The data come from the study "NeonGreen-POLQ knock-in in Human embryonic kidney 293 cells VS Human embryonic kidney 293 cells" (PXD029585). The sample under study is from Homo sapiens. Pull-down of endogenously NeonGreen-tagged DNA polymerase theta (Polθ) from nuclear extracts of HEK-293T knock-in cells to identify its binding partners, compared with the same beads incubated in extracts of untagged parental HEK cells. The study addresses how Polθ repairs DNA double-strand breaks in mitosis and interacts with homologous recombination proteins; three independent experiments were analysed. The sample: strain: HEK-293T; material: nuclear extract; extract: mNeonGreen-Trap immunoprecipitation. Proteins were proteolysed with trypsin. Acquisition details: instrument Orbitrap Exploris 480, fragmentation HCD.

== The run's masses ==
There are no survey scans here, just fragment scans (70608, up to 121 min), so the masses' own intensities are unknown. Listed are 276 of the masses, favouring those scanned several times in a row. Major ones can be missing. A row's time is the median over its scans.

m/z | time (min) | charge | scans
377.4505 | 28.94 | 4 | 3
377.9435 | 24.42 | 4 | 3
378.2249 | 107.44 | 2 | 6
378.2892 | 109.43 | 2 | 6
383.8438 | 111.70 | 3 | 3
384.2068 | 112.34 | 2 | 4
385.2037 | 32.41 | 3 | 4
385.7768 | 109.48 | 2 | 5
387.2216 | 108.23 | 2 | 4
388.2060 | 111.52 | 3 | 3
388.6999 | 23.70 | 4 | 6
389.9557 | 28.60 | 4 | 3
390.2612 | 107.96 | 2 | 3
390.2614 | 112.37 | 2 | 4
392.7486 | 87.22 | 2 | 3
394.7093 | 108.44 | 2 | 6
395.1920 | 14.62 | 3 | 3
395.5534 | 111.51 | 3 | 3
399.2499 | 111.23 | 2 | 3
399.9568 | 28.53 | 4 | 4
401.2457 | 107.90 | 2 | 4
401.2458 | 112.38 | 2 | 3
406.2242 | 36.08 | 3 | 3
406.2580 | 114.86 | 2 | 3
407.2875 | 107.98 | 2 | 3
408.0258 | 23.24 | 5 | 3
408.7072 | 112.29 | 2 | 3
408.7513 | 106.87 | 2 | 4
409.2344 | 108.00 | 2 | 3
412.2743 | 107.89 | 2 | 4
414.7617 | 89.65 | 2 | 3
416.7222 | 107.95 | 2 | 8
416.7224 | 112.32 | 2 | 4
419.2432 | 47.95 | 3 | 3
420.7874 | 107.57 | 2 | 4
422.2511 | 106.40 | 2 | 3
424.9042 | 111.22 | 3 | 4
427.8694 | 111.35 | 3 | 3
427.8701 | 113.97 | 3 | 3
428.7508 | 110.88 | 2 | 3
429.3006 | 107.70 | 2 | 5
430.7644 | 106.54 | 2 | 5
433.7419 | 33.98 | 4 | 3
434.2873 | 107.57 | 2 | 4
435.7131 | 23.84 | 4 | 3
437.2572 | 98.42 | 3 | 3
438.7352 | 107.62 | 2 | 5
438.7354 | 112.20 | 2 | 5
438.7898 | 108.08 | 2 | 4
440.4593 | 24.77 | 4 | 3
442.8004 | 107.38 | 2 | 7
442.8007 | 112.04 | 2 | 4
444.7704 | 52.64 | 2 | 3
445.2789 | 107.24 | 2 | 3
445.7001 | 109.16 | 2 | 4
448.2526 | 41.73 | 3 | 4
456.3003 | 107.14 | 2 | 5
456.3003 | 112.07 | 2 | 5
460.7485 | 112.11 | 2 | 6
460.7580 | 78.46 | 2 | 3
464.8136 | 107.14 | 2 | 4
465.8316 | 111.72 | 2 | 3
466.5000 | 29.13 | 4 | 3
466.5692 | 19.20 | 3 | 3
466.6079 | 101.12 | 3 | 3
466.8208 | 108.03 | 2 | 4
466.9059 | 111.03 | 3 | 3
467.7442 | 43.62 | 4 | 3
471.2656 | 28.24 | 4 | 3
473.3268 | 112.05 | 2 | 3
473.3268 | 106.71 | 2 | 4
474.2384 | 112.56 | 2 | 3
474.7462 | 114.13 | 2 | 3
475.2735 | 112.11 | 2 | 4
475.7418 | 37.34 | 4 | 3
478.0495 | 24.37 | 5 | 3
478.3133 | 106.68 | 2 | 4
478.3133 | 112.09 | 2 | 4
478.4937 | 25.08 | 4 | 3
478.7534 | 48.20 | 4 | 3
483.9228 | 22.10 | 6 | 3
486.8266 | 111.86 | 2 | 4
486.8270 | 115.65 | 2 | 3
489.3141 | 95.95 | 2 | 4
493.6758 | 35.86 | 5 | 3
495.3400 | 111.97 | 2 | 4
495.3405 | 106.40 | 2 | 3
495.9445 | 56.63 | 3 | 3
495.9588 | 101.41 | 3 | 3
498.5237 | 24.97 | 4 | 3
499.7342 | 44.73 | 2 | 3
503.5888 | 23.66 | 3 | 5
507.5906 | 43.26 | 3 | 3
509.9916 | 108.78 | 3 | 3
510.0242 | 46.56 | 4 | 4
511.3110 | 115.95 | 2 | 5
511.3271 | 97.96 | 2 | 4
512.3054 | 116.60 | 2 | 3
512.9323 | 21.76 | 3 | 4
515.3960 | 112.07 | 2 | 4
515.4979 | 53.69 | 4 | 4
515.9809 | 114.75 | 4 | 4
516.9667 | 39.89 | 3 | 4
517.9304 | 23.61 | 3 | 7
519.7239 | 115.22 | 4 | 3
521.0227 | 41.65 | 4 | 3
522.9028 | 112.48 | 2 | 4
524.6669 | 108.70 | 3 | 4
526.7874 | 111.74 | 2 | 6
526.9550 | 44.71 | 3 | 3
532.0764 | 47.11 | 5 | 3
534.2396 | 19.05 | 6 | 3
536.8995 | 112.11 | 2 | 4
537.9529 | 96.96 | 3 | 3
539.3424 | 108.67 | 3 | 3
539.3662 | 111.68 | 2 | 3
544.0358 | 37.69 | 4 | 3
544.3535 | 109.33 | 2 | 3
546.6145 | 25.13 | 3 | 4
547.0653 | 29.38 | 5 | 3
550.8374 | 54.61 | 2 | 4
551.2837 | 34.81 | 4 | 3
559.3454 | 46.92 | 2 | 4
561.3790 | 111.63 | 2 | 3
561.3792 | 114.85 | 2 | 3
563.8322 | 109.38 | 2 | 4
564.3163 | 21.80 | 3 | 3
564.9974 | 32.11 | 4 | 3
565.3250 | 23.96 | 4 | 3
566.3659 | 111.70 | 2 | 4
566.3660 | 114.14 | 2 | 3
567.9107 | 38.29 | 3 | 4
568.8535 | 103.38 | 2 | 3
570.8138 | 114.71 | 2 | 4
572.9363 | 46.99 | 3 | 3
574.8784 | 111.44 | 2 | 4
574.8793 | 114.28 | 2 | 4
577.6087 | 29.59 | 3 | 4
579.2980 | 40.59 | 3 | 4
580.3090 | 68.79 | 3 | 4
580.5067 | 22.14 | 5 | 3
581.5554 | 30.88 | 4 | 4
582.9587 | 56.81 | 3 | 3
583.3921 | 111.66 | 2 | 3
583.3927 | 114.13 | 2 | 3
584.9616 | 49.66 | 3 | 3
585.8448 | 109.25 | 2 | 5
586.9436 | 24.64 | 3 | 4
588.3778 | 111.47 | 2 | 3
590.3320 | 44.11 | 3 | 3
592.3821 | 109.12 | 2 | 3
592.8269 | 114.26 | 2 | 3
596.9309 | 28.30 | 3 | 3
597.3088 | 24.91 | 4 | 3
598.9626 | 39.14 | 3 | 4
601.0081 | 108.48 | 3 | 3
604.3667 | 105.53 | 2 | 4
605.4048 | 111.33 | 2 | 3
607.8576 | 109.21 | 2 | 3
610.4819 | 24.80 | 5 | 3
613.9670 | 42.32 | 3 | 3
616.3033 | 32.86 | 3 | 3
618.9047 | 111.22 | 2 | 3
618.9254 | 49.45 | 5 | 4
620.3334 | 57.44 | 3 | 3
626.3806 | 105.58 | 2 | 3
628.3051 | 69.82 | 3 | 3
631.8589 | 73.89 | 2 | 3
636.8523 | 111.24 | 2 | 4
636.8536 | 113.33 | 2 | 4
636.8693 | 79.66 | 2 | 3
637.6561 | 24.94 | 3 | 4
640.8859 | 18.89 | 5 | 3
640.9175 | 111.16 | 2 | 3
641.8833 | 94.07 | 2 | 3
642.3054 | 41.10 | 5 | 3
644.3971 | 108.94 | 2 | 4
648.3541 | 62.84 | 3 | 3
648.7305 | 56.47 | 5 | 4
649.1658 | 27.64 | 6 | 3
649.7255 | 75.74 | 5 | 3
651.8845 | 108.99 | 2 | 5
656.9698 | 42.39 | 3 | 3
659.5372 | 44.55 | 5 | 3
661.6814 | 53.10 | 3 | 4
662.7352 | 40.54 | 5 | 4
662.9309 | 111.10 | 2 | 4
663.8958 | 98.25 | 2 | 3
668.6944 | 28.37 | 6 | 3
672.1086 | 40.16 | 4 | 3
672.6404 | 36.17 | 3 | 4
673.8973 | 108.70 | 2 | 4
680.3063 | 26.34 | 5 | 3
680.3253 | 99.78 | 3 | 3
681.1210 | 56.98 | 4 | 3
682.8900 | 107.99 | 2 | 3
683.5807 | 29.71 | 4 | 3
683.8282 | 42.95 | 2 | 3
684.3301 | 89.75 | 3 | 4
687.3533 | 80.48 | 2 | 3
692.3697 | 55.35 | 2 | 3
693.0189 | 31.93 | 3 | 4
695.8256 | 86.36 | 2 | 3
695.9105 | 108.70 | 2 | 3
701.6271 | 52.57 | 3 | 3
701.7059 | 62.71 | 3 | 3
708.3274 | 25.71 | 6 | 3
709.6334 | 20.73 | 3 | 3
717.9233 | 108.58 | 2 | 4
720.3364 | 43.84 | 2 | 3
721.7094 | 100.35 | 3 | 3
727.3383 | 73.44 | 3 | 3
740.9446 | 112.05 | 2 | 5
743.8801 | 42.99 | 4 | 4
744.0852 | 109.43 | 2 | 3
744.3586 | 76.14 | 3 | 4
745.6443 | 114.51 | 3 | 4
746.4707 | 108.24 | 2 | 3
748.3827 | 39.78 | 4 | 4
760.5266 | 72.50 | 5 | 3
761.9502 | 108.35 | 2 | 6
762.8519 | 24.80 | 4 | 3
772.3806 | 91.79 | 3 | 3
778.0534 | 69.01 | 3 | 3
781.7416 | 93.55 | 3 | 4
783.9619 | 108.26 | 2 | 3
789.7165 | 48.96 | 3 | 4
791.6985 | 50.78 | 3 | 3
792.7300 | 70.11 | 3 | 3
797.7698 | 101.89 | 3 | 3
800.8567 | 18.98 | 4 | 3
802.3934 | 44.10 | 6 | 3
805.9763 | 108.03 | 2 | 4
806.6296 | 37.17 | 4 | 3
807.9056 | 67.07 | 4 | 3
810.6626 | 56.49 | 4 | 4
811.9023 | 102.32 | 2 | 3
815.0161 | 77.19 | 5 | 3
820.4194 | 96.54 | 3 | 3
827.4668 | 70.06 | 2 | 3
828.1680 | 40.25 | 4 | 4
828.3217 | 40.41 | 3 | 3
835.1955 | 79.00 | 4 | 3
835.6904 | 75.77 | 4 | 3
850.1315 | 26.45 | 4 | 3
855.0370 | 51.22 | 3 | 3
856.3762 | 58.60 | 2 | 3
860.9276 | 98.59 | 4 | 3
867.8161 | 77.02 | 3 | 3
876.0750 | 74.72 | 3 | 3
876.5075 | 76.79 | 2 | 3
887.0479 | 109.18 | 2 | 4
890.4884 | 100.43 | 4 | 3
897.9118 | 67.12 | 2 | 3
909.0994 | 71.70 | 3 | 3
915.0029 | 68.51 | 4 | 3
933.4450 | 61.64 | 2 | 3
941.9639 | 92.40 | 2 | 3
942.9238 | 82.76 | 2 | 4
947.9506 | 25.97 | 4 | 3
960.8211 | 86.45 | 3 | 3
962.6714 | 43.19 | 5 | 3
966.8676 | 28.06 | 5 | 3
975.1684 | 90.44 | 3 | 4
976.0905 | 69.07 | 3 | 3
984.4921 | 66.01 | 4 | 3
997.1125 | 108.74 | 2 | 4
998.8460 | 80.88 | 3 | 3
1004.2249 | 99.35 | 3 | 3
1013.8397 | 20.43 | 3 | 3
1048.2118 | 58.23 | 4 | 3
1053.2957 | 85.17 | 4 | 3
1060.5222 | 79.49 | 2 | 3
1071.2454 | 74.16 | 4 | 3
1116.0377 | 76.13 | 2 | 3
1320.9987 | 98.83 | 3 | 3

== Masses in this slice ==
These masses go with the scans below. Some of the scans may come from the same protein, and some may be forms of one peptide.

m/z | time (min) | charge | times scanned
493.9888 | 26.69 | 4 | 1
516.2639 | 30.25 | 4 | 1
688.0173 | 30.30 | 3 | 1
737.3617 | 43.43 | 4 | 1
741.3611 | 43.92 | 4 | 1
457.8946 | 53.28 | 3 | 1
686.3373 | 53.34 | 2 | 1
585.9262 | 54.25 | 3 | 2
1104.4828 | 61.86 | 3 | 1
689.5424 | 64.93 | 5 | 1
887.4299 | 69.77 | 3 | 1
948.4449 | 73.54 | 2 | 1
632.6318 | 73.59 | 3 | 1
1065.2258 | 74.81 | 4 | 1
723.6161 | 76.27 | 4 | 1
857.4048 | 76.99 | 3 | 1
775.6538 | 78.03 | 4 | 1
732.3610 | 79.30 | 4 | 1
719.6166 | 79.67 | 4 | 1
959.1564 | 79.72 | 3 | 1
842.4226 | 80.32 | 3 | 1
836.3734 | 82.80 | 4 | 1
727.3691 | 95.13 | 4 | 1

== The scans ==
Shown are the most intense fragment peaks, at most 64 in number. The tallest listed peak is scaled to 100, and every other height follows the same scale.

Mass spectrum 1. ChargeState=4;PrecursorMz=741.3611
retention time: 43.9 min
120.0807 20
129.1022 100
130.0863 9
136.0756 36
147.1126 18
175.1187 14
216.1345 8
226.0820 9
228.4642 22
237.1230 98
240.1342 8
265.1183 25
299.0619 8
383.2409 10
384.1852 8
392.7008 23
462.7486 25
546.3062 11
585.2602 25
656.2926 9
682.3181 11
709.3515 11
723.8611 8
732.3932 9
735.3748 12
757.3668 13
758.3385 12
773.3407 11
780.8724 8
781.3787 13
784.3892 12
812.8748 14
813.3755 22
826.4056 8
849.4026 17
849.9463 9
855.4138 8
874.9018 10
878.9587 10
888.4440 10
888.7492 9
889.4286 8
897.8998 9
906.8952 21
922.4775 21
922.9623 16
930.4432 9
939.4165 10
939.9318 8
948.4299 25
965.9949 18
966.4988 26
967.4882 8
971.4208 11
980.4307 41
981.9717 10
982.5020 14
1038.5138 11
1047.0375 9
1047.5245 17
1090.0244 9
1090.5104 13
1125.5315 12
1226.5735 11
Peaks accounted for: 147.1126 (y1), 383.2409 (y3), 546.3062 (y4), 878.9587 (y15(2+)), 922.4775 (y16(2+)), 965.9949 (y17(2+)), 1090.0244 (y19(2+)), 889.4286 (y23(3+)), 784.3892 (b7), 392.7008 (b7(2+)), 129.1022 (y1-H2O), 130.0863 (y1-NH3), 384.1852 (b7-NH3(2+)), 136.0756 (Imm-Y), 966.4988 (y17(2+)+i)
Ranked matches:
#1 KAPSRDEPC(+47.98)SSTSRPALEEDVIYHVK - 40%
Protein: E3 ubiquitin-protein ligase UHRF1 (UHRF1, Q96T88), if the peptide is right

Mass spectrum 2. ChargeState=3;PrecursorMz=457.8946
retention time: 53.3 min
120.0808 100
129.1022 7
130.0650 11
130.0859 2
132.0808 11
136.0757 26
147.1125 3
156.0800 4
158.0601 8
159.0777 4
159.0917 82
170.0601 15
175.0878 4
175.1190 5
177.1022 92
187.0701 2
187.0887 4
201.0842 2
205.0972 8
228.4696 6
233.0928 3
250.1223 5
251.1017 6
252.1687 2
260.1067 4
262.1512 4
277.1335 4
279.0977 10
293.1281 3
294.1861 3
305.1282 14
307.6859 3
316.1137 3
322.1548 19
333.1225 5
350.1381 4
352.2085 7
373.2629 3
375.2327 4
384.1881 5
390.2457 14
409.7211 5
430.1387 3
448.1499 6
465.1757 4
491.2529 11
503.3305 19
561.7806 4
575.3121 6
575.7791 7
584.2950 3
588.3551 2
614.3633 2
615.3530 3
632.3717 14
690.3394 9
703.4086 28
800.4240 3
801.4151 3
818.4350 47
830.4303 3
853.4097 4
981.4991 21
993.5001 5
Peaks accounted for: 147.1125 (y1), 390.2457 (y3), 503.3305 (y4), 252.1687 (y4(2+)), 632.3717 (y5), 703.4086 (y6), 352.2085 (y6(2+)), 818.4350 (y7), 409.7211 (y7(2+)), 981.4991 (y8), 491.2529 (y8(2+)), 584.2950 (y9(2+)), 205.0972 (b2), 129.1022 (y1-H2O), 130.0859 (y1-NH3), 614.3633 (y5-H2O), 307.6859 (y5-H2O(2+)), 800.4240 (y7-H2O), 801.4151 (y7-NH3), 575.7791 (y9-NH3(2+)), 187.0887 (b2-H2O), 177.1022 (a2), 159.0777 (internal DA-CO), 187.0701 (internal DA), 251.1017 (internal YD-CO), 279.0977 (internal YD), 316.1137 (internal DAE), 465.1757 (internal WYD), 120.0808 (Imm-F), 136.0757 (Imm-Y), 159.0917 (Imm-W)
Ranked matches:
#1 GFWYDAEISRK - 99%
Protein: E3 ubiquitin-protein ligase UHRF1 (UHRF1, Q96T88)

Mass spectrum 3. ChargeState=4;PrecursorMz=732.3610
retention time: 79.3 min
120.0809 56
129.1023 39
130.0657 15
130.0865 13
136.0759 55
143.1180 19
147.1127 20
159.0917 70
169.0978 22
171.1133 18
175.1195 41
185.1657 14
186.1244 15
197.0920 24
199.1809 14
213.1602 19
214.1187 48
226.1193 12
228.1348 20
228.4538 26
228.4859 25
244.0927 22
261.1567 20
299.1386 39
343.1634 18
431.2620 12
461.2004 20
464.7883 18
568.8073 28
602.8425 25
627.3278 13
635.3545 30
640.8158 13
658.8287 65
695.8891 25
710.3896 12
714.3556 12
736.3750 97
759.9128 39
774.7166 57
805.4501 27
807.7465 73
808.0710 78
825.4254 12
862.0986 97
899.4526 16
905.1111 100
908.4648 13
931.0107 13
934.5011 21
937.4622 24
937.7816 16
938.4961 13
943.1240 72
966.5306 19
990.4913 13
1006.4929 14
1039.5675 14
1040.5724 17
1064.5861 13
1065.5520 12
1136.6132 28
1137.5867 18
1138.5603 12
Peaks accounted for: 175.1195 (y1), 464.7883 (y8(2+)), 602.8425 (y10(2+)), 695.8891 (y11(2+)), 759.9128 (y13(2+)), 825.4254 (y14(2+)), 990.4913 (y17(2+)), 736.3750 (y19(3+)), 774.7166 (y20(3+)), 807.7465 (y21(3+)), 862.0986 (y22(3+)), 905.1111 (y23(3+)), 943.1240 (y24(3+)), 214.1187 (b2), 343.1634 (b3), 1040.5724 (y9-NH3), 197.0920 (b2-NH3), 186.1244 (a2), 228.1348 (internal QV), 244.0927 (internal NE), 120.0809 (Imm-F), 136.0759 (Imm-Y), 159.0917 (Imm-W)
Ranked matches:
#1 VNEYVDARDTNMGAWFEAQVVRVTR - 99%
Protein: E3 ubiquitin-protein ligase UHRF1 (UHRF1, Q96T88)

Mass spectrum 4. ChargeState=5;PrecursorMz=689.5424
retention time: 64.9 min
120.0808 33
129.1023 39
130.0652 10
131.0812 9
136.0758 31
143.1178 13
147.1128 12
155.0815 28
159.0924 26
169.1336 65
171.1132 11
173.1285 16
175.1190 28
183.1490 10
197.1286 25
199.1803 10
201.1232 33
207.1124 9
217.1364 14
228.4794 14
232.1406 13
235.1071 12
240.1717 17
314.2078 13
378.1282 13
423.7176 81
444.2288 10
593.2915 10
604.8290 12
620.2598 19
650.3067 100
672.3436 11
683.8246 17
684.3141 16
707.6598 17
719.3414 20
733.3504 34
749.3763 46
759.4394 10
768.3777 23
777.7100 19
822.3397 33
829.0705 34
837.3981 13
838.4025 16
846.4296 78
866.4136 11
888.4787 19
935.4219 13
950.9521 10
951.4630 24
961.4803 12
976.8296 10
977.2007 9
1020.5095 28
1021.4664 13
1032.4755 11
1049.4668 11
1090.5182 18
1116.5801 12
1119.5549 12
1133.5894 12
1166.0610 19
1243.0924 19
Peaks accounted for: 175.1190 (y1), 593.2915 (y4), 650.3067 (y5), 749.3763 (y6), 846.4296 (y7), 423.7176 (y7(2+)), 683.8246 (b13(2+)), 733.3504 (b14(2+)), 950.9521 (b18(2+)), 1032.4755 (b19(2+)), 707.6598 (b20(3+)), 1166.0610 (b22(2+)), 777.7100 (b22(3+)), 1243.0924 (b24(2+)), 829.0705 (b24(3+)), 1090.5182 (b31(3+)), 604.8290 (y11-H2O(2+)), 143.1178 (internal GI-CO), 155.0815 (internal GP), 169.1336 (internal VP-CO), 171.1132 (internal GI), 197.1286 (internal VP), 314.2078 (internal TIV), 136.0758 (Imm-Y), 159.0924 (Imm-W)
Ranked matches:
#1 GM(+15.99)ACVGRTKECTIVPSNHYGPIPGIPVGTMWR - 90%
Protein: E3 ubiquitin-protein ligase UHRF1 (UHRF1, Q96T88)

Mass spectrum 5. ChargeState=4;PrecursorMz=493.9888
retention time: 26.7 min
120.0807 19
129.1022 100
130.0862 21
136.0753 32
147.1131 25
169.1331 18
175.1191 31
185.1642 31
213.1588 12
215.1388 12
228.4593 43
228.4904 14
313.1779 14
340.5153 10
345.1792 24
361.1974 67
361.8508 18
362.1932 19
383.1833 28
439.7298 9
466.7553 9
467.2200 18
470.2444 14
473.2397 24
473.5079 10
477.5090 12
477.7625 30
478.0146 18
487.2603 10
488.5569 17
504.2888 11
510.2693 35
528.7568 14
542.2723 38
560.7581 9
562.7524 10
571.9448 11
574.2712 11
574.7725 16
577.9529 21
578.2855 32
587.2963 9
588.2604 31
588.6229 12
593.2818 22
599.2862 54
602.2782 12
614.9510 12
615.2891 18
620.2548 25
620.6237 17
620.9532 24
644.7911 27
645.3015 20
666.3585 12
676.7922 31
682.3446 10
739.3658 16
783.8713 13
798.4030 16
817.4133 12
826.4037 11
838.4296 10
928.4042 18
Peaks accounted for: 175.1191 (y1), 345.1792 (y5(2+)), 574.2712 (y9(2+)), 383.1833 (y9(3+)), 620.6237 (y16(3+)), 826.4037 (b8), 313.1779 (y5-CH4SO(2+)), 542.2723 (y9-CH4SO(2+)), 215.1388 (a2), 620.9532 (y16(3+)+i)
Ranked matches:
#1 IERPGEGSPM(+15.99)VDNPM(+15.99)RR - 90%
Protein: E3 ubiquitin-protein ligase UHRF1 (UHRF1, Q96T88)

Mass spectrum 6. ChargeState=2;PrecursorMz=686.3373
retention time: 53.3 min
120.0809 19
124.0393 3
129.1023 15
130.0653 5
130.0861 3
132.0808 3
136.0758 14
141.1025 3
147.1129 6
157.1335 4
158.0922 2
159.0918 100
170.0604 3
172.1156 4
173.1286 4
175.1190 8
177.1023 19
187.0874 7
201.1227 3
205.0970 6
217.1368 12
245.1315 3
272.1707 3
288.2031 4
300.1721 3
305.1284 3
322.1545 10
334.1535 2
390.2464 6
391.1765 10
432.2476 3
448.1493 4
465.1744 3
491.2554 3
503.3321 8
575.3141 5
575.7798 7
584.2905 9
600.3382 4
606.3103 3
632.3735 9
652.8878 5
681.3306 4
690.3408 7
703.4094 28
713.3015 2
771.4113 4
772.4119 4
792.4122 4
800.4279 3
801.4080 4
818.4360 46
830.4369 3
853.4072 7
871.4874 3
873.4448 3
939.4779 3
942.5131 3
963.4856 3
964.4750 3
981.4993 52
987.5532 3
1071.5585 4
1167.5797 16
The same neutral mass as scan 2, at another charge and at about the same time. Recurring here: scan 2's y3, y4, y5, y6, y7, y8, y8(2+) and y9(2+).
Peaks accounted for: 147.1129 (y1), 390.2464 (y3), 503.3321 (y4), 632.3735 (y5), 703.4094 (y6), 818.4360 (y7), 981.4993 (y8), 491.2554 (y8(2+)), 1167.5797 (y9), 584.2905 (y9(2+)), 205.0970 (b2), 391.1765 (b3), 129.1023 (y1-H2O), 130.0861 (y1-NH3), 800.4279 (y7-H2O), 801.4080 (y7-NH3), 963.4856 (y8-H2O), 964.4750 (y8-NH3), 575.7798 (y9-NH3(2+)), 187.0874 (b2-H2O), 177.1023 (a2), 173.1286 (internal IS-CO), 201.1227 (internal IS), 334.1535 (internal FW), 465.1744 (internal WYD), 120.0809 (Imm-F), 136.0758 (Imm-Y), 159.0918 (Imm-W)
Ranked matches:
#1 GFWYDAEISRK - 99%
Protein: E3 ubiquitin-protein ligase UHRF1 (UHRF1, Q96T88)

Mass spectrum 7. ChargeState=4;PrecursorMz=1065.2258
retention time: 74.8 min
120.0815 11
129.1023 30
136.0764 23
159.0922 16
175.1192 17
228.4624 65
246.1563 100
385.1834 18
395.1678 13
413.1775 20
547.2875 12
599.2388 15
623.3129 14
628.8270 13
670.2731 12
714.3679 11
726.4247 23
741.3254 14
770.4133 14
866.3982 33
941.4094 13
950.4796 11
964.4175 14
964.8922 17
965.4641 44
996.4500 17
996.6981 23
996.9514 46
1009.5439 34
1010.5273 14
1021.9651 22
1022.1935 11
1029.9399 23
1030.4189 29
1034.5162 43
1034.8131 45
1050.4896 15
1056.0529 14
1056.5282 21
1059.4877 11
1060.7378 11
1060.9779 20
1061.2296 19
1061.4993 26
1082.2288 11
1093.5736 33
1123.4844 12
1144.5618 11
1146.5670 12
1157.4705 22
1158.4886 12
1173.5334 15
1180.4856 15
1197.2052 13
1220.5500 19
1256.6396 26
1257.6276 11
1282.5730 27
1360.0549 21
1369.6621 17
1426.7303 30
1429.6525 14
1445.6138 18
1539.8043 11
Peaks accounted for: 175.1192 (y1), 246.1563 (y2), 623.3129 (y5), 866.3982 (y7), 965.4641 (y8), 1093.5736 (y9), 547.2875 (y9(2+)), 1256.6396 (y10), 628.8270 (y10(2+)), 1426.7303 (y12), 1539.8043 (y13), 770.4133 (y13(2+)), 1429.6525 (y24(2+)), 1220.5500 (y32(3+)), 1282.5730 (y34(3+)), 996.4500 (y35(4+)), 413.1775 (b4), 599.2388 (b6), 670.2731 (b7), 741.3254 (b8), 941.4094 (b10), 1157.4705 (b12), 964.4175 (b19(2+)), 1180.4856 (b22(2+)), 1360.0549 (b25(2+)), 395.1678 (b4-H2O), 385.1834 (a4), 1060.7378 (precursor-H2O(4+)), 1060.9779 (precursor-NH3(4+)), 136.0764 (Imm-Y), 159.0922 (Imm-W), 996.6981 (y35(4+)+i), 996.9514 (y35(4+)+2i), 1061.2296 (precursor-NH3(4+)+i)
Ranked matches:
#1 SSTHGEAAAETDSRPADEDMWDETELGLYKVNEYVDAR - 90%
Protein: E3 ubiquitin-protein ligase UHRF1 (UHRF1, Q96T88)

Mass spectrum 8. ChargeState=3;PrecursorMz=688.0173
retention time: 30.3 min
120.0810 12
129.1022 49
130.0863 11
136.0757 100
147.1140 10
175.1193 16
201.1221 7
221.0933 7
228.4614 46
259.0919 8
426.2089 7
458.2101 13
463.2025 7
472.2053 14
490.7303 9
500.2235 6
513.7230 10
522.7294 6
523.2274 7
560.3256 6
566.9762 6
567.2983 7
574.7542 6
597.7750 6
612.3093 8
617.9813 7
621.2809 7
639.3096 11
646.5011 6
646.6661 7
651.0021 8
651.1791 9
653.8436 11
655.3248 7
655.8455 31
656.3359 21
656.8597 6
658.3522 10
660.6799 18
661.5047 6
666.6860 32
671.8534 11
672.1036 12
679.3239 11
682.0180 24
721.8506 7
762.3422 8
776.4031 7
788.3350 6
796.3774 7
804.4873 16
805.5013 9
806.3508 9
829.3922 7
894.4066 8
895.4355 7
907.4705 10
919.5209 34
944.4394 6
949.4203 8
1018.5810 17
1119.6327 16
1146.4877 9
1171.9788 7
Peaks accounted for: 147.1140 (y1), 804.4873 (y7), 919.5209 (y8), 1018.5810 (y9), 1119.6327 (y10), 560.3256 (y10(2+)), 566.9762 (y15(3+)), 907.4705 (y16(2+)), 806.3508 (b7), 472.2053 (b8(2+)), 522.7294 (b9(2+)), 129.1022 (y1-H2O), 130.0863 (y1-NH3), 788.3350 (b7-H2O), 463.2025 (b8-H2O(2+)), 513.7230 (b9-H2O(2+)), 221.0933 (a2), 666.6860 (precursor-CH4SO(3+)), 682.0180 (precursor-H2O(3+)), 523.2274 (b9(2+)+i)
Ranked matches:
#1 TM(+15.99)DGRQTHTVDSLSRLTK - 90%
Protein: E3 ubiquitin-protein ligase UHRF1 (UHRF1, Q96T88)

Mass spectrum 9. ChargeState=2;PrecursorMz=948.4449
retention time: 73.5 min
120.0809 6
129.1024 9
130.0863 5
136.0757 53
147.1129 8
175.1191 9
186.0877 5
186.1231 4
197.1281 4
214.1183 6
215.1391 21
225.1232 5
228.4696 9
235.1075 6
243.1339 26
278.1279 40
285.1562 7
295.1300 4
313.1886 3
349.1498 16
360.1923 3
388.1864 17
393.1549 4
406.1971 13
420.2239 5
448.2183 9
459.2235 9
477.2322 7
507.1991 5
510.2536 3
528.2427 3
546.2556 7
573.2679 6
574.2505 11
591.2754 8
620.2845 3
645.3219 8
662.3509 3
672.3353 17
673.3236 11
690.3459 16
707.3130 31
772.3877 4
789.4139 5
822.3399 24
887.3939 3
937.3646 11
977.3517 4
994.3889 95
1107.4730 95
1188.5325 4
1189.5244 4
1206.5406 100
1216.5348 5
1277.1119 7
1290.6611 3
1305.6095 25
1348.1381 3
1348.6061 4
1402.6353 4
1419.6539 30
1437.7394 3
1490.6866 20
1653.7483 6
Peaks accounted for: 175.1191 (y1), 278.1279 (y2), 393.1549 (y3), 507.1991 (y4), 620.2845 (y5), 707.3130 (y6), 822.3399 (y7), 937.3646 (y8), 994.3889 (y9), 1107.4730 (y10), 1206.5406 (y11), 1305.6095 (y12), 1419.6539 (y13), 1490.6866 (y14), 1653.7483 (y15), 243.1339 (b2), 406.1971 (b3), 477.2322 (b4), 591.2754 (b5), 690.3459 (b6), 789.4139 (b7), 1188.5325 (y11-H2O), 1189.5244 (y11-NH3), 1402.6353 (y13-NH3), 225.1232 (b2-H2O), 388.1864 (b3-H2O), 459.2235 (b4-H2O), 573.2679 (b5-H2O), 574.2505 (b5-NH3), 672.3353 (b6-H2O), 673.3236 (b6-NH3), 772.3877 (b7-NH3), 215.1391 (a2), 662.3509 (a6), 186.0877 (internal AN), 186.1231 (internal NV-CO), 214.1183 (internal NV), 235.1075 (internal YA), 285.1562 (internal ANV), 313.1886 (internal NVV), 349.1498 (internal YAN), 448.2183 (internal YANV), 136.0757 (Imm-Y)
Ranked matches:
#1 ELYANVVLGDDSLNDCR - 99%
Protein: E3 ubiquitin-protein ligase UHRF1 (UHRF1, Q96T88)

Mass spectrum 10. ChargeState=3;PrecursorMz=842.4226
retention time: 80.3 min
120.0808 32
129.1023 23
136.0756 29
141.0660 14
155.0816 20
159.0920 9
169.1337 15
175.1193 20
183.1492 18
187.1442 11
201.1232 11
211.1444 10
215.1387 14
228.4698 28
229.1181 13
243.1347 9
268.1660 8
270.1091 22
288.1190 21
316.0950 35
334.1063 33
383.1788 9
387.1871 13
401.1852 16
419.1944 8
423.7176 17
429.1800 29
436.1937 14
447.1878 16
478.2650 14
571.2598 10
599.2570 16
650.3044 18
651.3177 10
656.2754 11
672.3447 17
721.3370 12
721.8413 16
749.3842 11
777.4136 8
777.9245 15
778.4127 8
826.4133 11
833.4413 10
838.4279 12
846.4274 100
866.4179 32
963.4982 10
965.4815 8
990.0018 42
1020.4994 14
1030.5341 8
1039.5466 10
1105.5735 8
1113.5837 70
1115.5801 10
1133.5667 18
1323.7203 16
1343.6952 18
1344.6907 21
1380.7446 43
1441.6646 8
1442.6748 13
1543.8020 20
Peaks accounted for: 175.1193 (y1), 650.3044 (y5), 749.3842 (y6), 846.4274 (y7), 423.7176 (y7(2+)), 1113.5837 (y10), 1323.7203 (y12), 1380.7446 (y13), 1543.8020 (y14), 990.0018 (y18(2+)), 1039.5466 (y19(2+)), 334.1063 (b3), 447.1878 (b4), 1030.5341 (y19-H2O(2+)), 316.0950 (b3-H2O), 429.1800 (b4-H2O), 419.1944 (a4), 155.0816 (internal GP), 183.1492 (internal PI-CO), 187.1442 (internal TI-CO), 211.1444 (internal PI), 215.1387 (internal TI), 268.1660 (internal GPI), 436.1937 (internal PSNH), 599.2570 (internal PSNHY), 656.2754 (internal PSNHYG), 136.0756 (Imm-Y), 159.0920 (Imm-W)
Ranked matches:
#1 ECTIVPSNHYGPIPGIPVGTMWR as its M+1 isotope - 99%
Protein: E3 ubiquitin-protein ligase UHRF1 (UHRF1, Q96T88)

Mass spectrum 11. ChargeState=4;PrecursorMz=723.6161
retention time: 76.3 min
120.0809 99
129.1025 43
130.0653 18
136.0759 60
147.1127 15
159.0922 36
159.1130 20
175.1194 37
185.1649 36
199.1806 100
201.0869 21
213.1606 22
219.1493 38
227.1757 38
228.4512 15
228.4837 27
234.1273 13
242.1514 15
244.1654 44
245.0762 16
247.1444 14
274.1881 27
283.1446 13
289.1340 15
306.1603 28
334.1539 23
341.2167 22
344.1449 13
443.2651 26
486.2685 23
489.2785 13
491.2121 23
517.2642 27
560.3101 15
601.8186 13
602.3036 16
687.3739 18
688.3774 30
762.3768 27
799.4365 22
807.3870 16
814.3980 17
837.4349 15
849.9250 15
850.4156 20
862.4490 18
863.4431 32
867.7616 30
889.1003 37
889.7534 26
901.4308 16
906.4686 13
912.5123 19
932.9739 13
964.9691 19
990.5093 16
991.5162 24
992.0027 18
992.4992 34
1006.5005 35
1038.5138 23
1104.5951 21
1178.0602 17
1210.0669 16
Peaks accounted for: 175.1194 (y1), 306.1603 (y2), 517.2642 (y4), 964.9691 (y17(2+)), 1038.5138 (y18(2+)), 1210.0669 (y21(2+)), 889.1003 (y23(3+)), 227.1757 (b2), 289.1340 (y2-NH3), 932.9739 (y17-CH4SO(2+)), 1006.5005 (y18-CH4SO(2+)), 199.1806 (a2), 344.1449 (internal VDE), 491.2121 (internal FVDE), 120.0809 (Imm-F)
Ranked matches:
#1 IIFVDEVFKIERPGEGSPM(+15.99)VDNPMR - 90%
Protein: E3 ubiquitin-protein ligase UHRF1 (UHRF1, Q96T88)

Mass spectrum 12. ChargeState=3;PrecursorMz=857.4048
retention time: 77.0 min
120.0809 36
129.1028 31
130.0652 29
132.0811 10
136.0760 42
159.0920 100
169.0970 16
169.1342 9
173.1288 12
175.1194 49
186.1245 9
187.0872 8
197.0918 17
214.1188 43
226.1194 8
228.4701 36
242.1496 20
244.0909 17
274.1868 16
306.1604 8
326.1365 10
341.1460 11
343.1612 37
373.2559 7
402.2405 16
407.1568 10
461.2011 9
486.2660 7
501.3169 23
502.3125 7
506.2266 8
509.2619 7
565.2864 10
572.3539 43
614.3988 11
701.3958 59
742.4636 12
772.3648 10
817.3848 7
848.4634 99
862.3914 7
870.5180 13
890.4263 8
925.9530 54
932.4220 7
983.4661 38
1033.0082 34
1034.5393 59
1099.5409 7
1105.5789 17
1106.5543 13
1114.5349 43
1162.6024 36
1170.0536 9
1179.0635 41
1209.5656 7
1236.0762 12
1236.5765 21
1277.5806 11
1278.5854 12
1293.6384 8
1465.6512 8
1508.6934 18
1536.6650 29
Against scan 3, this peptide measures about 356.22 Da lighter. The peaks in common include scan 3's b2, b3 and y1.
Peaks accounted for: 175.1194 (y1), 274.1868 (y2), 373.2559 (y3), 501.3169 (y4), 572.3539 (y5), 701.3958 (y6), 848.4634 (y7), 1034.5393 (y8), 1105.5789 (y9), 1162.6024 (y10), 1293.6384 (y11), 890.4263 (y15(2+)), 925.9530 (y16(2+)), 983.4661 (y17(2+)), 1033.0082 (y18(2+)), 1114.5349 (y19(2+)), 1179.0635 (y20(2+)), 1236.0762 (y21(2+)), 214.1188 (b2), 343.1612 (b3), 506.2266 (b4), 1277.5806 (b11), 1465.6512 (b13), 1536.6650 (b14), 509.2619 (y8-NH3(2+)), 1170.0536 (y20-H2O(2+)), 197.0918 (b2-NH3), 326.1365 (b3-NH3), 186.1245 (a2), 244.0909 (internal NE), 407.1568 (internal NEY), 120.0809 (Imm-F), 136.0760 (Imm-Y), 159.0920 (Imm-W), 1236.5765 (y21(2+)+i), 1278.5854 (b11+i)
Ranked matches:
#1 VNEYVDARDTNMGAWFEAQVVR - 99%
Protein: E3 ubiquitin-protein ligase UHRF1 (UHRF1, Q96T88)

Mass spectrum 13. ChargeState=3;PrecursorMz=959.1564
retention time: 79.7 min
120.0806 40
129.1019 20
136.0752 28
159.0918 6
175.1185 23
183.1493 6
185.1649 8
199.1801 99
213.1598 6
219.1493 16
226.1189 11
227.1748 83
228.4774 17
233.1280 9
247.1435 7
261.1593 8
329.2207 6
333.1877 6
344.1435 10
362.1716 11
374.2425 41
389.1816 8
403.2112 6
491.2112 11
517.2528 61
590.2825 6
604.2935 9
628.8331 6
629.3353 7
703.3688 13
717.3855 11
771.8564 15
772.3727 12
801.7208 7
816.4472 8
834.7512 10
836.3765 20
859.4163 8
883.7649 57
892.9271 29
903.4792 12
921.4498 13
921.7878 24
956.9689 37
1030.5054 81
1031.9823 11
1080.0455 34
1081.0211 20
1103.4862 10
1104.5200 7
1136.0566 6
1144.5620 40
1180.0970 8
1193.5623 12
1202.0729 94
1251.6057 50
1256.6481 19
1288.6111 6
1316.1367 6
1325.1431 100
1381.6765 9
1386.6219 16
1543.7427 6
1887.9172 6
Relative to scan 11, this peptide measures about 15.99 Da lighter. Shared peaks include scan 11's b2, y1 and y4. Moved by the same mass, divided by the ion's charge: that scan's y17(2+) to 956.9689, y18(2+) to 1030.5054, y21(2+) to 1202.0729, y23(3+) to 883.7649.
Peaks accounted for: 175.1185 (y1), 403.2112 (y3), 517.2528 (y4), 1103.4862 (y10), 1386.6219 (y13), 771.8564 (y14(2+)), 836.3765 (y15(2+)), 892.9271 (y16(2+)), 956.9689 (y17(2+)), 1030.5054 (y18(2+)), 1080.0455 (y19(2+)), 1144.5620 (y20(2+)), 1202.0729 (y21(2+)), 1251.6057 (y22(2+)), 1325.1431 (y23(2+)), 883.7649 (y23(3+)), 1381.6765 (y24(2+)), 227.1748 (b2), 374.2425 (b3), 717.3855 (b6), 816.4472 (b7), 1180.0970 (b21(2+)), 1136.0566 (y20-NH3(2+)), 1193.5623 (y21-NH3(2+)), 1316.1367 (y23-H2O(2+)), 199.1801 (a2), 219.1493 (internal FV-CO), 247.1435 (internal FV), 261.1593 (internal IF), 344.1435 (internal VDE), 362.1716 (internal FVD), 491.2112 (internal FVDE), 120.0806 (Imm-F)
Ranked matches:
#1 IIFVDEVFKIERPGEGSPMVDNPMR - 99%
Protein: E3 ubiquitin-protein ligase UHRF1 (UHRF1, Q96T88)

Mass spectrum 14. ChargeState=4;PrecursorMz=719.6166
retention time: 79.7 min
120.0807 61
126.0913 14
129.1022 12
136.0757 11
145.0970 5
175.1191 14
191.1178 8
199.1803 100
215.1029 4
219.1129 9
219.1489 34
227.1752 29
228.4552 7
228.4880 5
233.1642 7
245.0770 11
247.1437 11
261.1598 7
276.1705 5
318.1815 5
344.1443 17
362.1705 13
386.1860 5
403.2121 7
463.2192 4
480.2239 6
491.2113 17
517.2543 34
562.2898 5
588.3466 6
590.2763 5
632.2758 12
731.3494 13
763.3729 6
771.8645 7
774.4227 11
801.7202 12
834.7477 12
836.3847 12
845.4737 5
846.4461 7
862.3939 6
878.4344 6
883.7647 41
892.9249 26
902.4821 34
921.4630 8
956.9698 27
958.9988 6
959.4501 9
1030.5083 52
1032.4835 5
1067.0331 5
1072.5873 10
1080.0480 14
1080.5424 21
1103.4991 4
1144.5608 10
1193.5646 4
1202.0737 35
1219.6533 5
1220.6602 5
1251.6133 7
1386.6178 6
The same neutral mass as scan 13, in a different charge state and at about the same time. Recurring here: that scan's y16(2+), y17(2+), y18(2+), y19(2+), y20(2+), y21(2+), y22(2+) and y23(3+).
Peaks accounted for: 175.1191 (y1), 403.2121 (y3), 517.2543 (y4), 632.2758 (y5), 731.3494 (y6), 862.3939 (y7), 959.4501 (y8), 480.2239 (y8(2+)), 1103.4991 (y10), 1386.6178 (y13), 771.8645 (y14(2+)), 836.3847 (y15(2+)), 892.9249 (y16(2+)), 956.9698 (y17(2+)), 1030.5083 (y18(2+)), 1080.0480 (y19(2+)), 1144.5608 (y20(2+)), 763.3729 (y20(3+)), 1202.0737 (y21(2+)), 801.7202 (y21(3+)), 1251.6133 (y22(2+)), 834.7477 (y22(3+)), 883.7647 (y23(3+)), 921.4630 (y24(3+)), 227.1752 (b2), 588.3466 (b5), 958.9988 (b17(2+)), 386.1860 (y3-NH3), 1193.5646 (y21-NH3(2+)), 199.1803 (a2), 215.1029 (internal VD), 219.1489 (internal FV-CO), 233.1642 (internal IF-CO), 245.0770 (internal DE), 247.1437 (internal FV), 261.1598 (internal IF), 276.1705 (internal FK), 344.1443 (internal VDE), 362.1705 (internal FVD), 491.2113 (internal FVDE), 120.0807 (Imm-F), 1080.5424 (y19(2+)+i)
Ranked matches:
#1 IIFVDEVFKIERPGEGSPMVDNPMR - 99%
Protein: E3 ubiquitin-protein ligase UHRF1 (UHRF1, Q96T88)

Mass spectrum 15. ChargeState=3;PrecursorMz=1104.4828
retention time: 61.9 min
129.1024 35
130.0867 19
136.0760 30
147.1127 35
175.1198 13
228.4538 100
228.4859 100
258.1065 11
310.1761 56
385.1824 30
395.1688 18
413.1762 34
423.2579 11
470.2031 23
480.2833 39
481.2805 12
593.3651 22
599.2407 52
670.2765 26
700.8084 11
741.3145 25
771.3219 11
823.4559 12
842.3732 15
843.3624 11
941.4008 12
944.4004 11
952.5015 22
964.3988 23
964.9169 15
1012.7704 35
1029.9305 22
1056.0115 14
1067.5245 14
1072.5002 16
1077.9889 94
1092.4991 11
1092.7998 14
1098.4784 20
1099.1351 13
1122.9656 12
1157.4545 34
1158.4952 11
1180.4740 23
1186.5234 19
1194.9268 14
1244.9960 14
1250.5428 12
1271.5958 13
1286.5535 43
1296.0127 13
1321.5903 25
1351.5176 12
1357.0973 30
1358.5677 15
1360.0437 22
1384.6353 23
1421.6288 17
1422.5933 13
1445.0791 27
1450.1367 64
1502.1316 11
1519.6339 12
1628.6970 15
Against scan 7, the neutral mass is about 946.45 Da lighter. The peaks in common include that scan's b6, b7, b8, b10, b12, b19(2+), b22(2+) and b25(2+). Shifted by that mass: scan 7's y12 to 480.2833 (y4 here), y13 to 593.3651 (y5 here).
Peaks accounted for: 147.1127 (y1), 310.1761 (y2), 423.2579 (y3), 480.2833 (y4), 593.3651 (y5), 823.4559 (y7), 952.5015 (y8), 1067.5245 (y9), 1384.6353 (y11), 1628.6970 (y13), 1077.9889 (y18(2+)), 1250.5428 (y21(2+)), 1321.5903 (y23(2+)), 1357.0973 (y24(2+)), 1421.6288 (y25(2+)), 1450.1367 (y26(2+)), 1012.7704 (y27(3+)), 413.1762 (b4), 470.2031 (b5), 599.2407 (b6), 670.2765 (b7), 741.3145 (b8), 941.4008 (b10), 1157.4545 (b12), 700.8084 (b14(2+)), 842.3732 (b17(2+)), 964.3988 (b19(2+)), 1029.9305 (b20(2+)), 1122.9656 (b21(2+)), 1180.4740 (b22(2+)), 1244.9960 (b23(2+)), 1360.0437 (b25(2+)), 1445.0791 (b27(2+)), 129.1024 (y1-H2O), 130.0867 (y1-NH3), 258.1065 (b3-H2O), 395.1688 (b4-H2O), 1351.5176 (b25-NH3(2+)), 385.1824 (a4), 1098.4784 (precursor-H2O(3+)), 136.0760 (Imm-Y)
Ranked matches:
#1 SSTHGEAAAETDSRPADEDMWDETELGLYK - 99%
Protein: E3 ubiquitin-protein ligase UHRF1 (UHRF1, Q96T88)

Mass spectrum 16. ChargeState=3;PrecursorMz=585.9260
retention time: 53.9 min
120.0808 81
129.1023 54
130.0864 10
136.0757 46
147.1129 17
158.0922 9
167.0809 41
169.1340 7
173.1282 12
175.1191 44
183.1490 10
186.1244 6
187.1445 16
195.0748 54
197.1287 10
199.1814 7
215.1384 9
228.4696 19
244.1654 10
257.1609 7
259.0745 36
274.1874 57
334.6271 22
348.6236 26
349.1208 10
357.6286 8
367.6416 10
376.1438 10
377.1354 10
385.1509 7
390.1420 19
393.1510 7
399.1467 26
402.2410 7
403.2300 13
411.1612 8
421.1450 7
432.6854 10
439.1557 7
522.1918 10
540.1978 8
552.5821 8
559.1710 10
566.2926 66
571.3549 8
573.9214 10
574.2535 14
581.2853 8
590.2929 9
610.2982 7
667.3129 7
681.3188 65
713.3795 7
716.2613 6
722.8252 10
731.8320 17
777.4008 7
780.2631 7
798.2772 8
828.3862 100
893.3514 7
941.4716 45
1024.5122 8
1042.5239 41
Peaks accounted for: 175.1191 (y1), 274.1874 (y2), 403.2300 (y3), 566.2926 (y4), 681.3188 (y5), 828.3862 (y6), 941.4716 (y7), 1042.5239 (y8), 590.2929 (y9(2+)), 357.6286 (b6(2+)), 158.0922 (y1-NH3), 257.1609 (y2-NH3), 1024.5122 (y8-H2O), 581.2853 (y9-H2O(2+)), 667.3129 (y11-H2O(2+)), 731.8320 (y12-H2O(2+)), 259.0745 (b2-NH3), 348.6236 (b6-H2O(2+)), 798.2772 (b7-NH3), 399.1467 (b7-H2O(2+)), 187.1445 (internal TL-CO), 197.1287 (internal TL-H2O), 215.1384 (internal TL), 411.1612 (internal DGHT), 439.1557 (internal EDGH), 120.0808 (Imm-F), 136.0757 (Imm-Y)
Ranked matches:
#1 QM(+15.99)EDGHTLFDYEVR - 99%
Protein: E3 ubiquitin-protein ligase UHRF1 (UHRF1, Q96T88)

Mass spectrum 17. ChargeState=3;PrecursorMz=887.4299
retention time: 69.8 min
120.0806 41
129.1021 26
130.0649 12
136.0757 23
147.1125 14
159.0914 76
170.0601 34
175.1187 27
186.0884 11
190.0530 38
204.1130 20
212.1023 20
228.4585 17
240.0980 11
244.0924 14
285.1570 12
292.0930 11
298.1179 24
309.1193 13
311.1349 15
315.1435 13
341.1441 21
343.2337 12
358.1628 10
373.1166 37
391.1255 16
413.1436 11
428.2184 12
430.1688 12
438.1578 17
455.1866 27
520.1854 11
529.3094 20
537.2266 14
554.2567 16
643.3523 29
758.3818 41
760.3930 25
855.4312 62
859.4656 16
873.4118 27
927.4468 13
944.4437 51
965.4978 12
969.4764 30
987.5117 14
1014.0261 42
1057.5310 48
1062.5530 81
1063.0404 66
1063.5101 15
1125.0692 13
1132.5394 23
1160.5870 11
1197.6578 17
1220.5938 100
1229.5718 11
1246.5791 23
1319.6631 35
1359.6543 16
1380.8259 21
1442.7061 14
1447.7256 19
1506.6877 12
Peaks accounted for: 175.1187 (y1), 529.3094 (y4), 643.3523 (y5), 758.3818 (y6), 855.4312 (y7), 428.2184 (y7(2+)), 969.4764 (y8), 1132.5394 (y9), 1246.5791 (y10), 1359.6543 (y11), 1506.6877 (y12), 315.1435 (b2), 430.1688 (b3), 1229.5718 (y10-NH3), 1442.7061 (y12-CH4SO), 298.1179 (b2-NH3), 413.1436 (b3-NH3), 285.1570 (internal VGQ), 358.1628 (internal DLE), 136.0757 (Imm-Y), 159.0914 (Imm-W)
Ranked matches:
#1 WQDLEVGQVVM(+15.99)LNYNPDNPKER - 99%
Protein: E3 ubiquitin-protein ligase UHRF1 (UHRF1, Q96T88)

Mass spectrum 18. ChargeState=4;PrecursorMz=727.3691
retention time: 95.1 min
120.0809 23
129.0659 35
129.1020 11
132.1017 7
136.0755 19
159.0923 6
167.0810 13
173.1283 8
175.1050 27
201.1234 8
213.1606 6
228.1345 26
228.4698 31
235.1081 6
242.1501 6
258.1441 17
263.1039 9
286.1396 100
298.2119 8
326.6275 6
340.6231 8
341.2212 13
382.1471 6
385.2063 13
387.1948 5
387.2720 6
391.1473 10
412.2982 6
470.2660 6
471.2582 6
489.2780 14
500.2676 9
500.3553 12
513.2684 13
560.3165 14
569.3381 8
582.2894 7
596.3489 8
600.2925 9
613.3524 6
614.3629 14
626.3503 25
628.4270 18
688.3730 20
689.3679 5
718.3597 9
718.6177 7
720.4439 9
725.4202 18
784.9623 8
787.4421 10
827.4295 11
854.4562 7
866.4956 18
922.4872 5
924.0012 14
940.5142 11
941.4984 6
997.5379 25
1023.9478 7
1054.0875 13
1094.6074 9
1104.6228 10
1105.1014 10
Peaks accounted for: 387.2720 (y3), 500.3553 (y4), 720.4439 (y12(2+)), 784.9623 (y13(2+)), 866.4956 (y14(2+)), 924.0012 (y15(2+)), 997.5379 (y16(2+)), 1054.0875 (y17(2+)), 1104.6228 (y18(2+)), 340.6231 (b6-H2O(2+)), 391.1473 (b7-H2O(2+)), 1023.9478 (b17-NH3(2+)), 120.0809 (Imm-F), 136.0755 (Imm-Y)
Ranked matches:
#1 QMEDGHTLFDYEVRLNDTIQLLVR as its M+1 isotope - 90%
Protein: E3 ubiquitin-protein ligase UHRF1 (UHRF1, Q96T88)

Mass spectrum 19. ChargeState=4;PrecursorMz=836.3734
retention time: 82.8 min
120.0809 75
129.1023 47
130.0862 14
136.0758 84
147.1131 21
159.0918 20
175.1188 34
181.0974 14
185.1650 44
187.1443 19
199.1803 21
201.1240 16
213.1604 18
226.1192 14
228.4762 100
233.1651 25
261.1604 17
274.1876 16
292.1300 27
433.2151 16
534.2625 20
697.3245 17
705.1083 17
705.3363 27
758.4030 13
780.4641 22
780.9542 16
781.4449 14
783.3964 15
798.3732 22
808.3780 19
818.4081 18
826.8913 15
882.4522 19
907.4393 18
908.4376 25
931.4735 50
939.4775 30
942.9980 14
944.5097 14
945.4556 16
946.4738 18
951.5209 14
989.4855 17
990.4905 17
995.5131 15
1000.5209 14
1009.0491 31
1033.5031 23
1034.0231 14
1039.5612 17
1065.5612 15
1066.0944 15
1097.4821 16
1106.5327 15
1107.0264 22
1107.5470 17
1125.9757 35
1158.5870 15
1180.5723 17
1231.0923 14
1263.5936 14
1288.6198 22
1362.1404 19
Peaks accounted for: 175.1188 (y1), 433.2151 (y5), 534.2625 (y6), 697.3245 (y7), 798.3732 (y8), 1125.9757 (y21(2+)), 292.1300 (internal GAY), 120.0809 (Imm-F), 136.0758 (Imm-Y)
Ranked matches:
#1 SNDGAYSLVLAGGYEDDVDHGNFFTYTGSGGR as its M+1 isotope - 90%
Protein: E3 ubiquitin-protein ligase UHRF1 (UHRF1, Q96T88)

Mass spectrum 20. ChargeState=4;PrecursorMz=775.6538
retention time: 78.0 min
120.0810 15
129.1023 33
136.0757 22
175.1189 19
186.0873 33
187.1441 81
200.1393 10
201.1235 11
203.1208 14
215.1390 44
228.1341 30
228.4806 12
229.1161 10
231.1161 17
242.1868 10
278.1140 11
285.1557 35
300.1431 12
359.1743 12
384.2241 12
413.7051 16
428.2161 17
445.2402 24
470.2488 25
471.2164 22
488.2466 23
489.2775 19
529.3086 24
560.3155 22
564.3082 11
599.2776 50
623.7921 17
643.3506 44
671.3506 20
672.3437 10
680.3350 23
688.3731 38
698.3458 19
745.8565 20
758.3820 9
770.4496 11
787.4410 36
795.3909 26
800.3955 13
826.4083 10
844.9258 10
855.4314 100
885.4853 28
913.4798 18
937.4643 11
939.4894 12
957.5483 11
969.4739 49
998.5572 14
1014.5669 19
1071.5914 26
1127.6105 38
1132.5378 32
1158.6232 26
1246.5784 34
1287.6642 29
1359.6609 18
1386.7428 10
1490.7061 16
Compared with scan 17, the neutral mass is about 439.32 Da heavier. Recurring here: scan 17's y5, y6, y7, y7(2+), y8, y9, y10 and y11.
Peaks accounted for: 175.1189 (y1), 529.3086 (y4), 643.3506 (y5), 758.3820 (y6), 855.4314 (y7), 428.2161 (y7(2+)), 969.4739 (y8), 1132.5378 (y9), 1246.5784 (y10), 623.7921 (y10(2+)), 1359.6609 (y11), 680.3350 (y11(2+)), 1490.7061 (y12), 745.8565 (y12(2+)), 795.3909 (y13(2+)), 844.9258 (y14(2+)), 937.4643 (y16(2+)), 215.1390 (b2), 770.4496 (b6), 885.4853 (b7), 998.5572 (b8), 1127.6105 (b9), 564.3082 (b9(2+)), 187.1441 (a2), 186.0873 (internal GQ), 200.1393 (internal QV-CO), 201.1235 (internal DL-CO), 203.1208 (internal VM-CO), 228.1341 (internal QV), 229.1161 (internal DL), 231.1161 (internal VM), 242.1868 (internal IK), 278.1140 (internal NY), 285.1557 (internal VGQ), 359.1743 (internal MLN), 384.2241 (internal VGQV), 136.0757 (Imm-Y)
Ranked matches:
#1 TIIKWQDLEVGQVVMLNYNPDNPKER - 99%
Protein: E3 ubiquitin-protein ligase UHRF1 (UHRF1, Q96T88)

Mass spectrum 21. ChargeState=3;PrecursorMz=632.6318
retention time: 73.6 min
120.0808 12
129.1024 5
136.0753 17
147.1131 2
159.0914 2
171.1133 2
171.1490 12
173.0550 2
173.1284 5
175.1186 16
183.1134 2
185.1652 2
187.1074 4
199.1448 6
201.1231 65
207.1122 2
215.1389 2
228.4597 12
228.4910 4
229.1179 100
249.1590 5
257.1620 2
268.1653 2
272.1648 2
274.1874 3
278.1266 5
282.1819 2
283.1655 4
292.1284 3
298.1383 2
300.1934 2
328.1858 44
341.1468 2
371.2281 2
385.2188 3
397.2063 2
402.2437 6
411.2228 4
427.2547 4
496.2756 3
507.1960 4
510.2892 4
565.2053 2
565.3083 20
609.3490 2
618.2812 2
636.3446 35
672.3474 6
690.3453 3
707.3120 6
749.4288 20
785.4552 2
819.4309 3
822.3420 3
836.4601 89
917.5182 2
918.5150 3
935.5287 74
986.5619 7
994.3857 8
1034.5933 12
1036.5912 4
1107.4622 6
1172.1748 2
Same neutral mass as scan 9, in a different charge state and at about the same time. The peaks in common include scan 9's b6, y1, y2, y4, y6, y7, y9 and y10.
Peaks accounted for: 175.1186 (y1), 278.1266 (y2), 507.1960 (y4), 707.3120 (y6), 822.3420 (y7), 994.3857 (y9), 1107.4622 (y10), 690.3453 (b6), 215.1389 (a2), 136.0753 (Imm-Y)
Ranked matches:
#1 ELYANVVLGDDSLNDCR - 90%
Protein: E3 ubiquitin-protein ligase UHRF1 (UHRF1, Q96T88)

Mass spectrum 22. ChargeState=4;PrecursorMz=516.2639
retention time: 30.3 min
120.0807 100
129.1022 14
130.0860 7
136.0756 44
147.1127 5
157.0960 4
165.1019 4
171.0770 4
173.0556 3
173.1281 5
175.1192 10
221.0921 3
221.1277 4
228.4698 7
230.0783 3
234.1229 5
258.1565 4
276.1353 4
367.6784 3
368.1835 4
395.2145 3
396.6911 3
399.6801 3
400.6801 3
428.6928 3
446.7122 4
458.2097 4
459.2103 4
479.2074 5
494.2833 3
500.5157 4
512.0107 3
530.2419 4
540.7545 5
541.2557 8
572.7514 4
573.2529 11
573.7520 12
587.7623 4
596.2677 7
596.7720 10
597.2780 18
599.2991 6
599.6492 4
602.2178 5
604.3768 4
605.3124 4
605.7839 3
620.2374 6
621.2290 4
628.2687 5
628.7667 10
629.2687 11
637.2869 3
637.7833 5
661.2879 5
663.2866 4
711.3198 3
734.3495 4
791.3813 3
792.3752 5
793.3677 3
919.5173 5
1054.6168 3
Peaks accounted for: 147.1127 (y1), 604.3768 (y5), 919.5173 (y8), 605.3124 (y16(3+)), 129.1022 (y1-H2O), 130.0860 (y1-NH3), 221.0921 (a2), 512.0107 (precursor-NH3(4+))
Ranked matches:
#1 TM(+15.99)DGRQTHTVDSLSRLTK - 60%
Protein: E3 ubiquitin-protein ligase UHRF1 (UHRF1, Q96T88), if the peptide is right

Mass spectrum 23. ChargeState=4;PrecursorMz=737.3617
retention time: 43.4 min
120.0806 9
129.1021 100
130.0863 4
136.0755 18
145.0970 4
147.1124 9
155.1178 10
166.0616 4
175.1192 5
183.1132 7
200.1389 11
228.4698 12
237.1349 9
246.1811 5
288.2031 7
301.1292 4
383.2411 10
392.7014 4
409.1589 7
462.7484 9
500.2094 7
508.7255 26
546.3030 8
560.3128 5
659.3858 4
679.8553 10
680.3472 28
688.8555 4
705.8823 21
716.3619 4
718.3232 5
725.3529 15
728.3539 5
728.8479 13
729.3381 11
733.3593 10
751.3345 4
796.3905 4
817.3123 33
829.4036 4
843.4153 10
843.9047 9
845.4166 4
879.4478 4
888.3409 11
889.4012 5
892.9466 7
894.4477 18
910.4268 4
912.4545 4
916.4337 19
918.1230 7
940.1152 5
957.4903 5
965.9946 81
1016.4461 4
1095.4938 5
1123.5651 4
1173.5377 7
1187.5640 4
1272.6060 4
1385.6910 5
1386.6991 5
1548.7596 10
Peaks accounted for: 147.1124 (y1), 246.1811 (y2), 383.2411 (y3), 546.3030 (y4), 659.3858 (y5), 965.9946 (y17(2+)), 916.4337 (y24(3+)), 940.1152 (y25(3+)), 200.1389 (b2), 392.7014 (b7(2+)), 1016.4461 (b9), 508.7255 (b9(2+)), 129.1021 (y1-H2O), 130.0863 (y1-NH3), 957.4903 (y17-NH3(2+)), 183.1132 (b2-NH3), 500.2094 (b9-NH3(2+)), 136.0755 (Imm-Y)
Ranked matches:
#1 KAPSRDEPC(+31.99)SSTSRPALEEDVIYHVK - 40%
Protein: E3 ubiquitin-protein ligase UHRF1 (UHRF1, Q96T88), if the peptide is right

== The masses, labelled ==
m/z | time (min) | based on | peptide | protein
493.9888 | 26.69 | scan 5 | IERPGEGSPM(+15.99)VDNPM(+15.99)RR | UHRF1
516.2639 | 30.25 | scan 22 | TM(+15.99)DGRQTHTVDSLSRLTK (uncertain) | UHRF1, if the peptide is right
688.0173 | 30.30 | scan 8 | TM(+15.99)DGRQTHTVDSLSRLTK | UHRF1
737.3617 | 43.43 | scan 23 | KAPSRDEPC(+31.99)SSTSRPALEEDVIYHVK (only a guess) | UHRF1, if the peptide is right
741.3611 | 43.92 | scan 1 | KAPSRDEPC(+47.98)SSTSRPALEEDVIYHVK (only a guess) | UHRF1, if the peptide is right
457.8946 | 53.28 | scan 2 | GFWYDAEISRK | UHRF1
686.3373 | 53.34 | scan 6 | GFWYDAEISRK | UHRF1
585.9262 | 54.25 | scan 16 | QM(+15.99)EDGHTLFDYEVR | UHRF1
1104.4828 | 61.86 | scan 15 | SSTHGEAAAETDSRPADEDMWDETELGLYK | UHRF1
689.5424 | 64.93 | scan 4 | GM(+15.99)ACVGRTKECTIVPSNHYGPIPGIPVGTMWR | UHRF1
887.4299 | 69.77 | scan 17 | WQDLEVGQVVM(+15.99)LNYNPDNPKER | UHRF1
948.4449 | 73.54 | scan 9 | ELYANVVLGDDSLNDCR | UHRF1
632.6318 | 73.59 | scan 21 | ELYANVVLGDDSLNDCR | UHRF1
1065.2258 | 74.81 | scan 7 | SSTHGEAAAETDSRPADEDMWDETELGLYKVNEYVDAR | UHRF1
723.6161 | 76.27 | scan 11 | IIFVDEVFKIERPGEGSPM(+15.99)VDNPMR | UHRF1
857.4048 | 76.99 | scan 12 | VNEYVDARDTNMGAWFEAQVVR | UHRF1
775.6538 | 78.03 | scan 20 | TIIKWQDLEVGQVVMLNYNPDNPKER | UHRF1
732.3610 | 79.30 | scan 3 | VNEYVDARDTNMGAWFEAQVVRVTR | UHRF1
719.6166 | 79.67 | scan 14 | IIFVDEVFKIERPGEGSPMVDNPMR | UHRF1
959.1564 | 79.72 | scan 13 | IIFVDEVFKIERPGEGSPMVDNPMR | UHRF1
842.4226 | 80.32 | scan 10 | ECTIVPSNHYGPIPGIPVGTMWR as its M+1 isotope | UHRF1
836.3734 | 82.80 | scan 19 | SNDGAYSLVLAGGYEDDVDHGNFFTYTGSGGR as its M+1 isotope | UHRF1
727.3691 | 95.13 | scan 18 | QMEDGHTLFDYEVRLNDTIQLLVR as its M+1 isotope | UHRF1

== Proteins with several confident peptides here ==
- Scans 2, 3, 4, 5, 6, 7, 8, 9, 10, 11, 12, 13, 14, 15, 16, 17, 18, 19, 20 and 21: 16 peptides of E3 ubiquitin-protein ligase UHRF1 (UHRF1, Q96T88). These scans cover residues 7-24, 51-74, 107-161, 210-246, 254-296, 400-431 and 453-484 of its 793 residues. Scans 1, 22 and 23 may belong here too.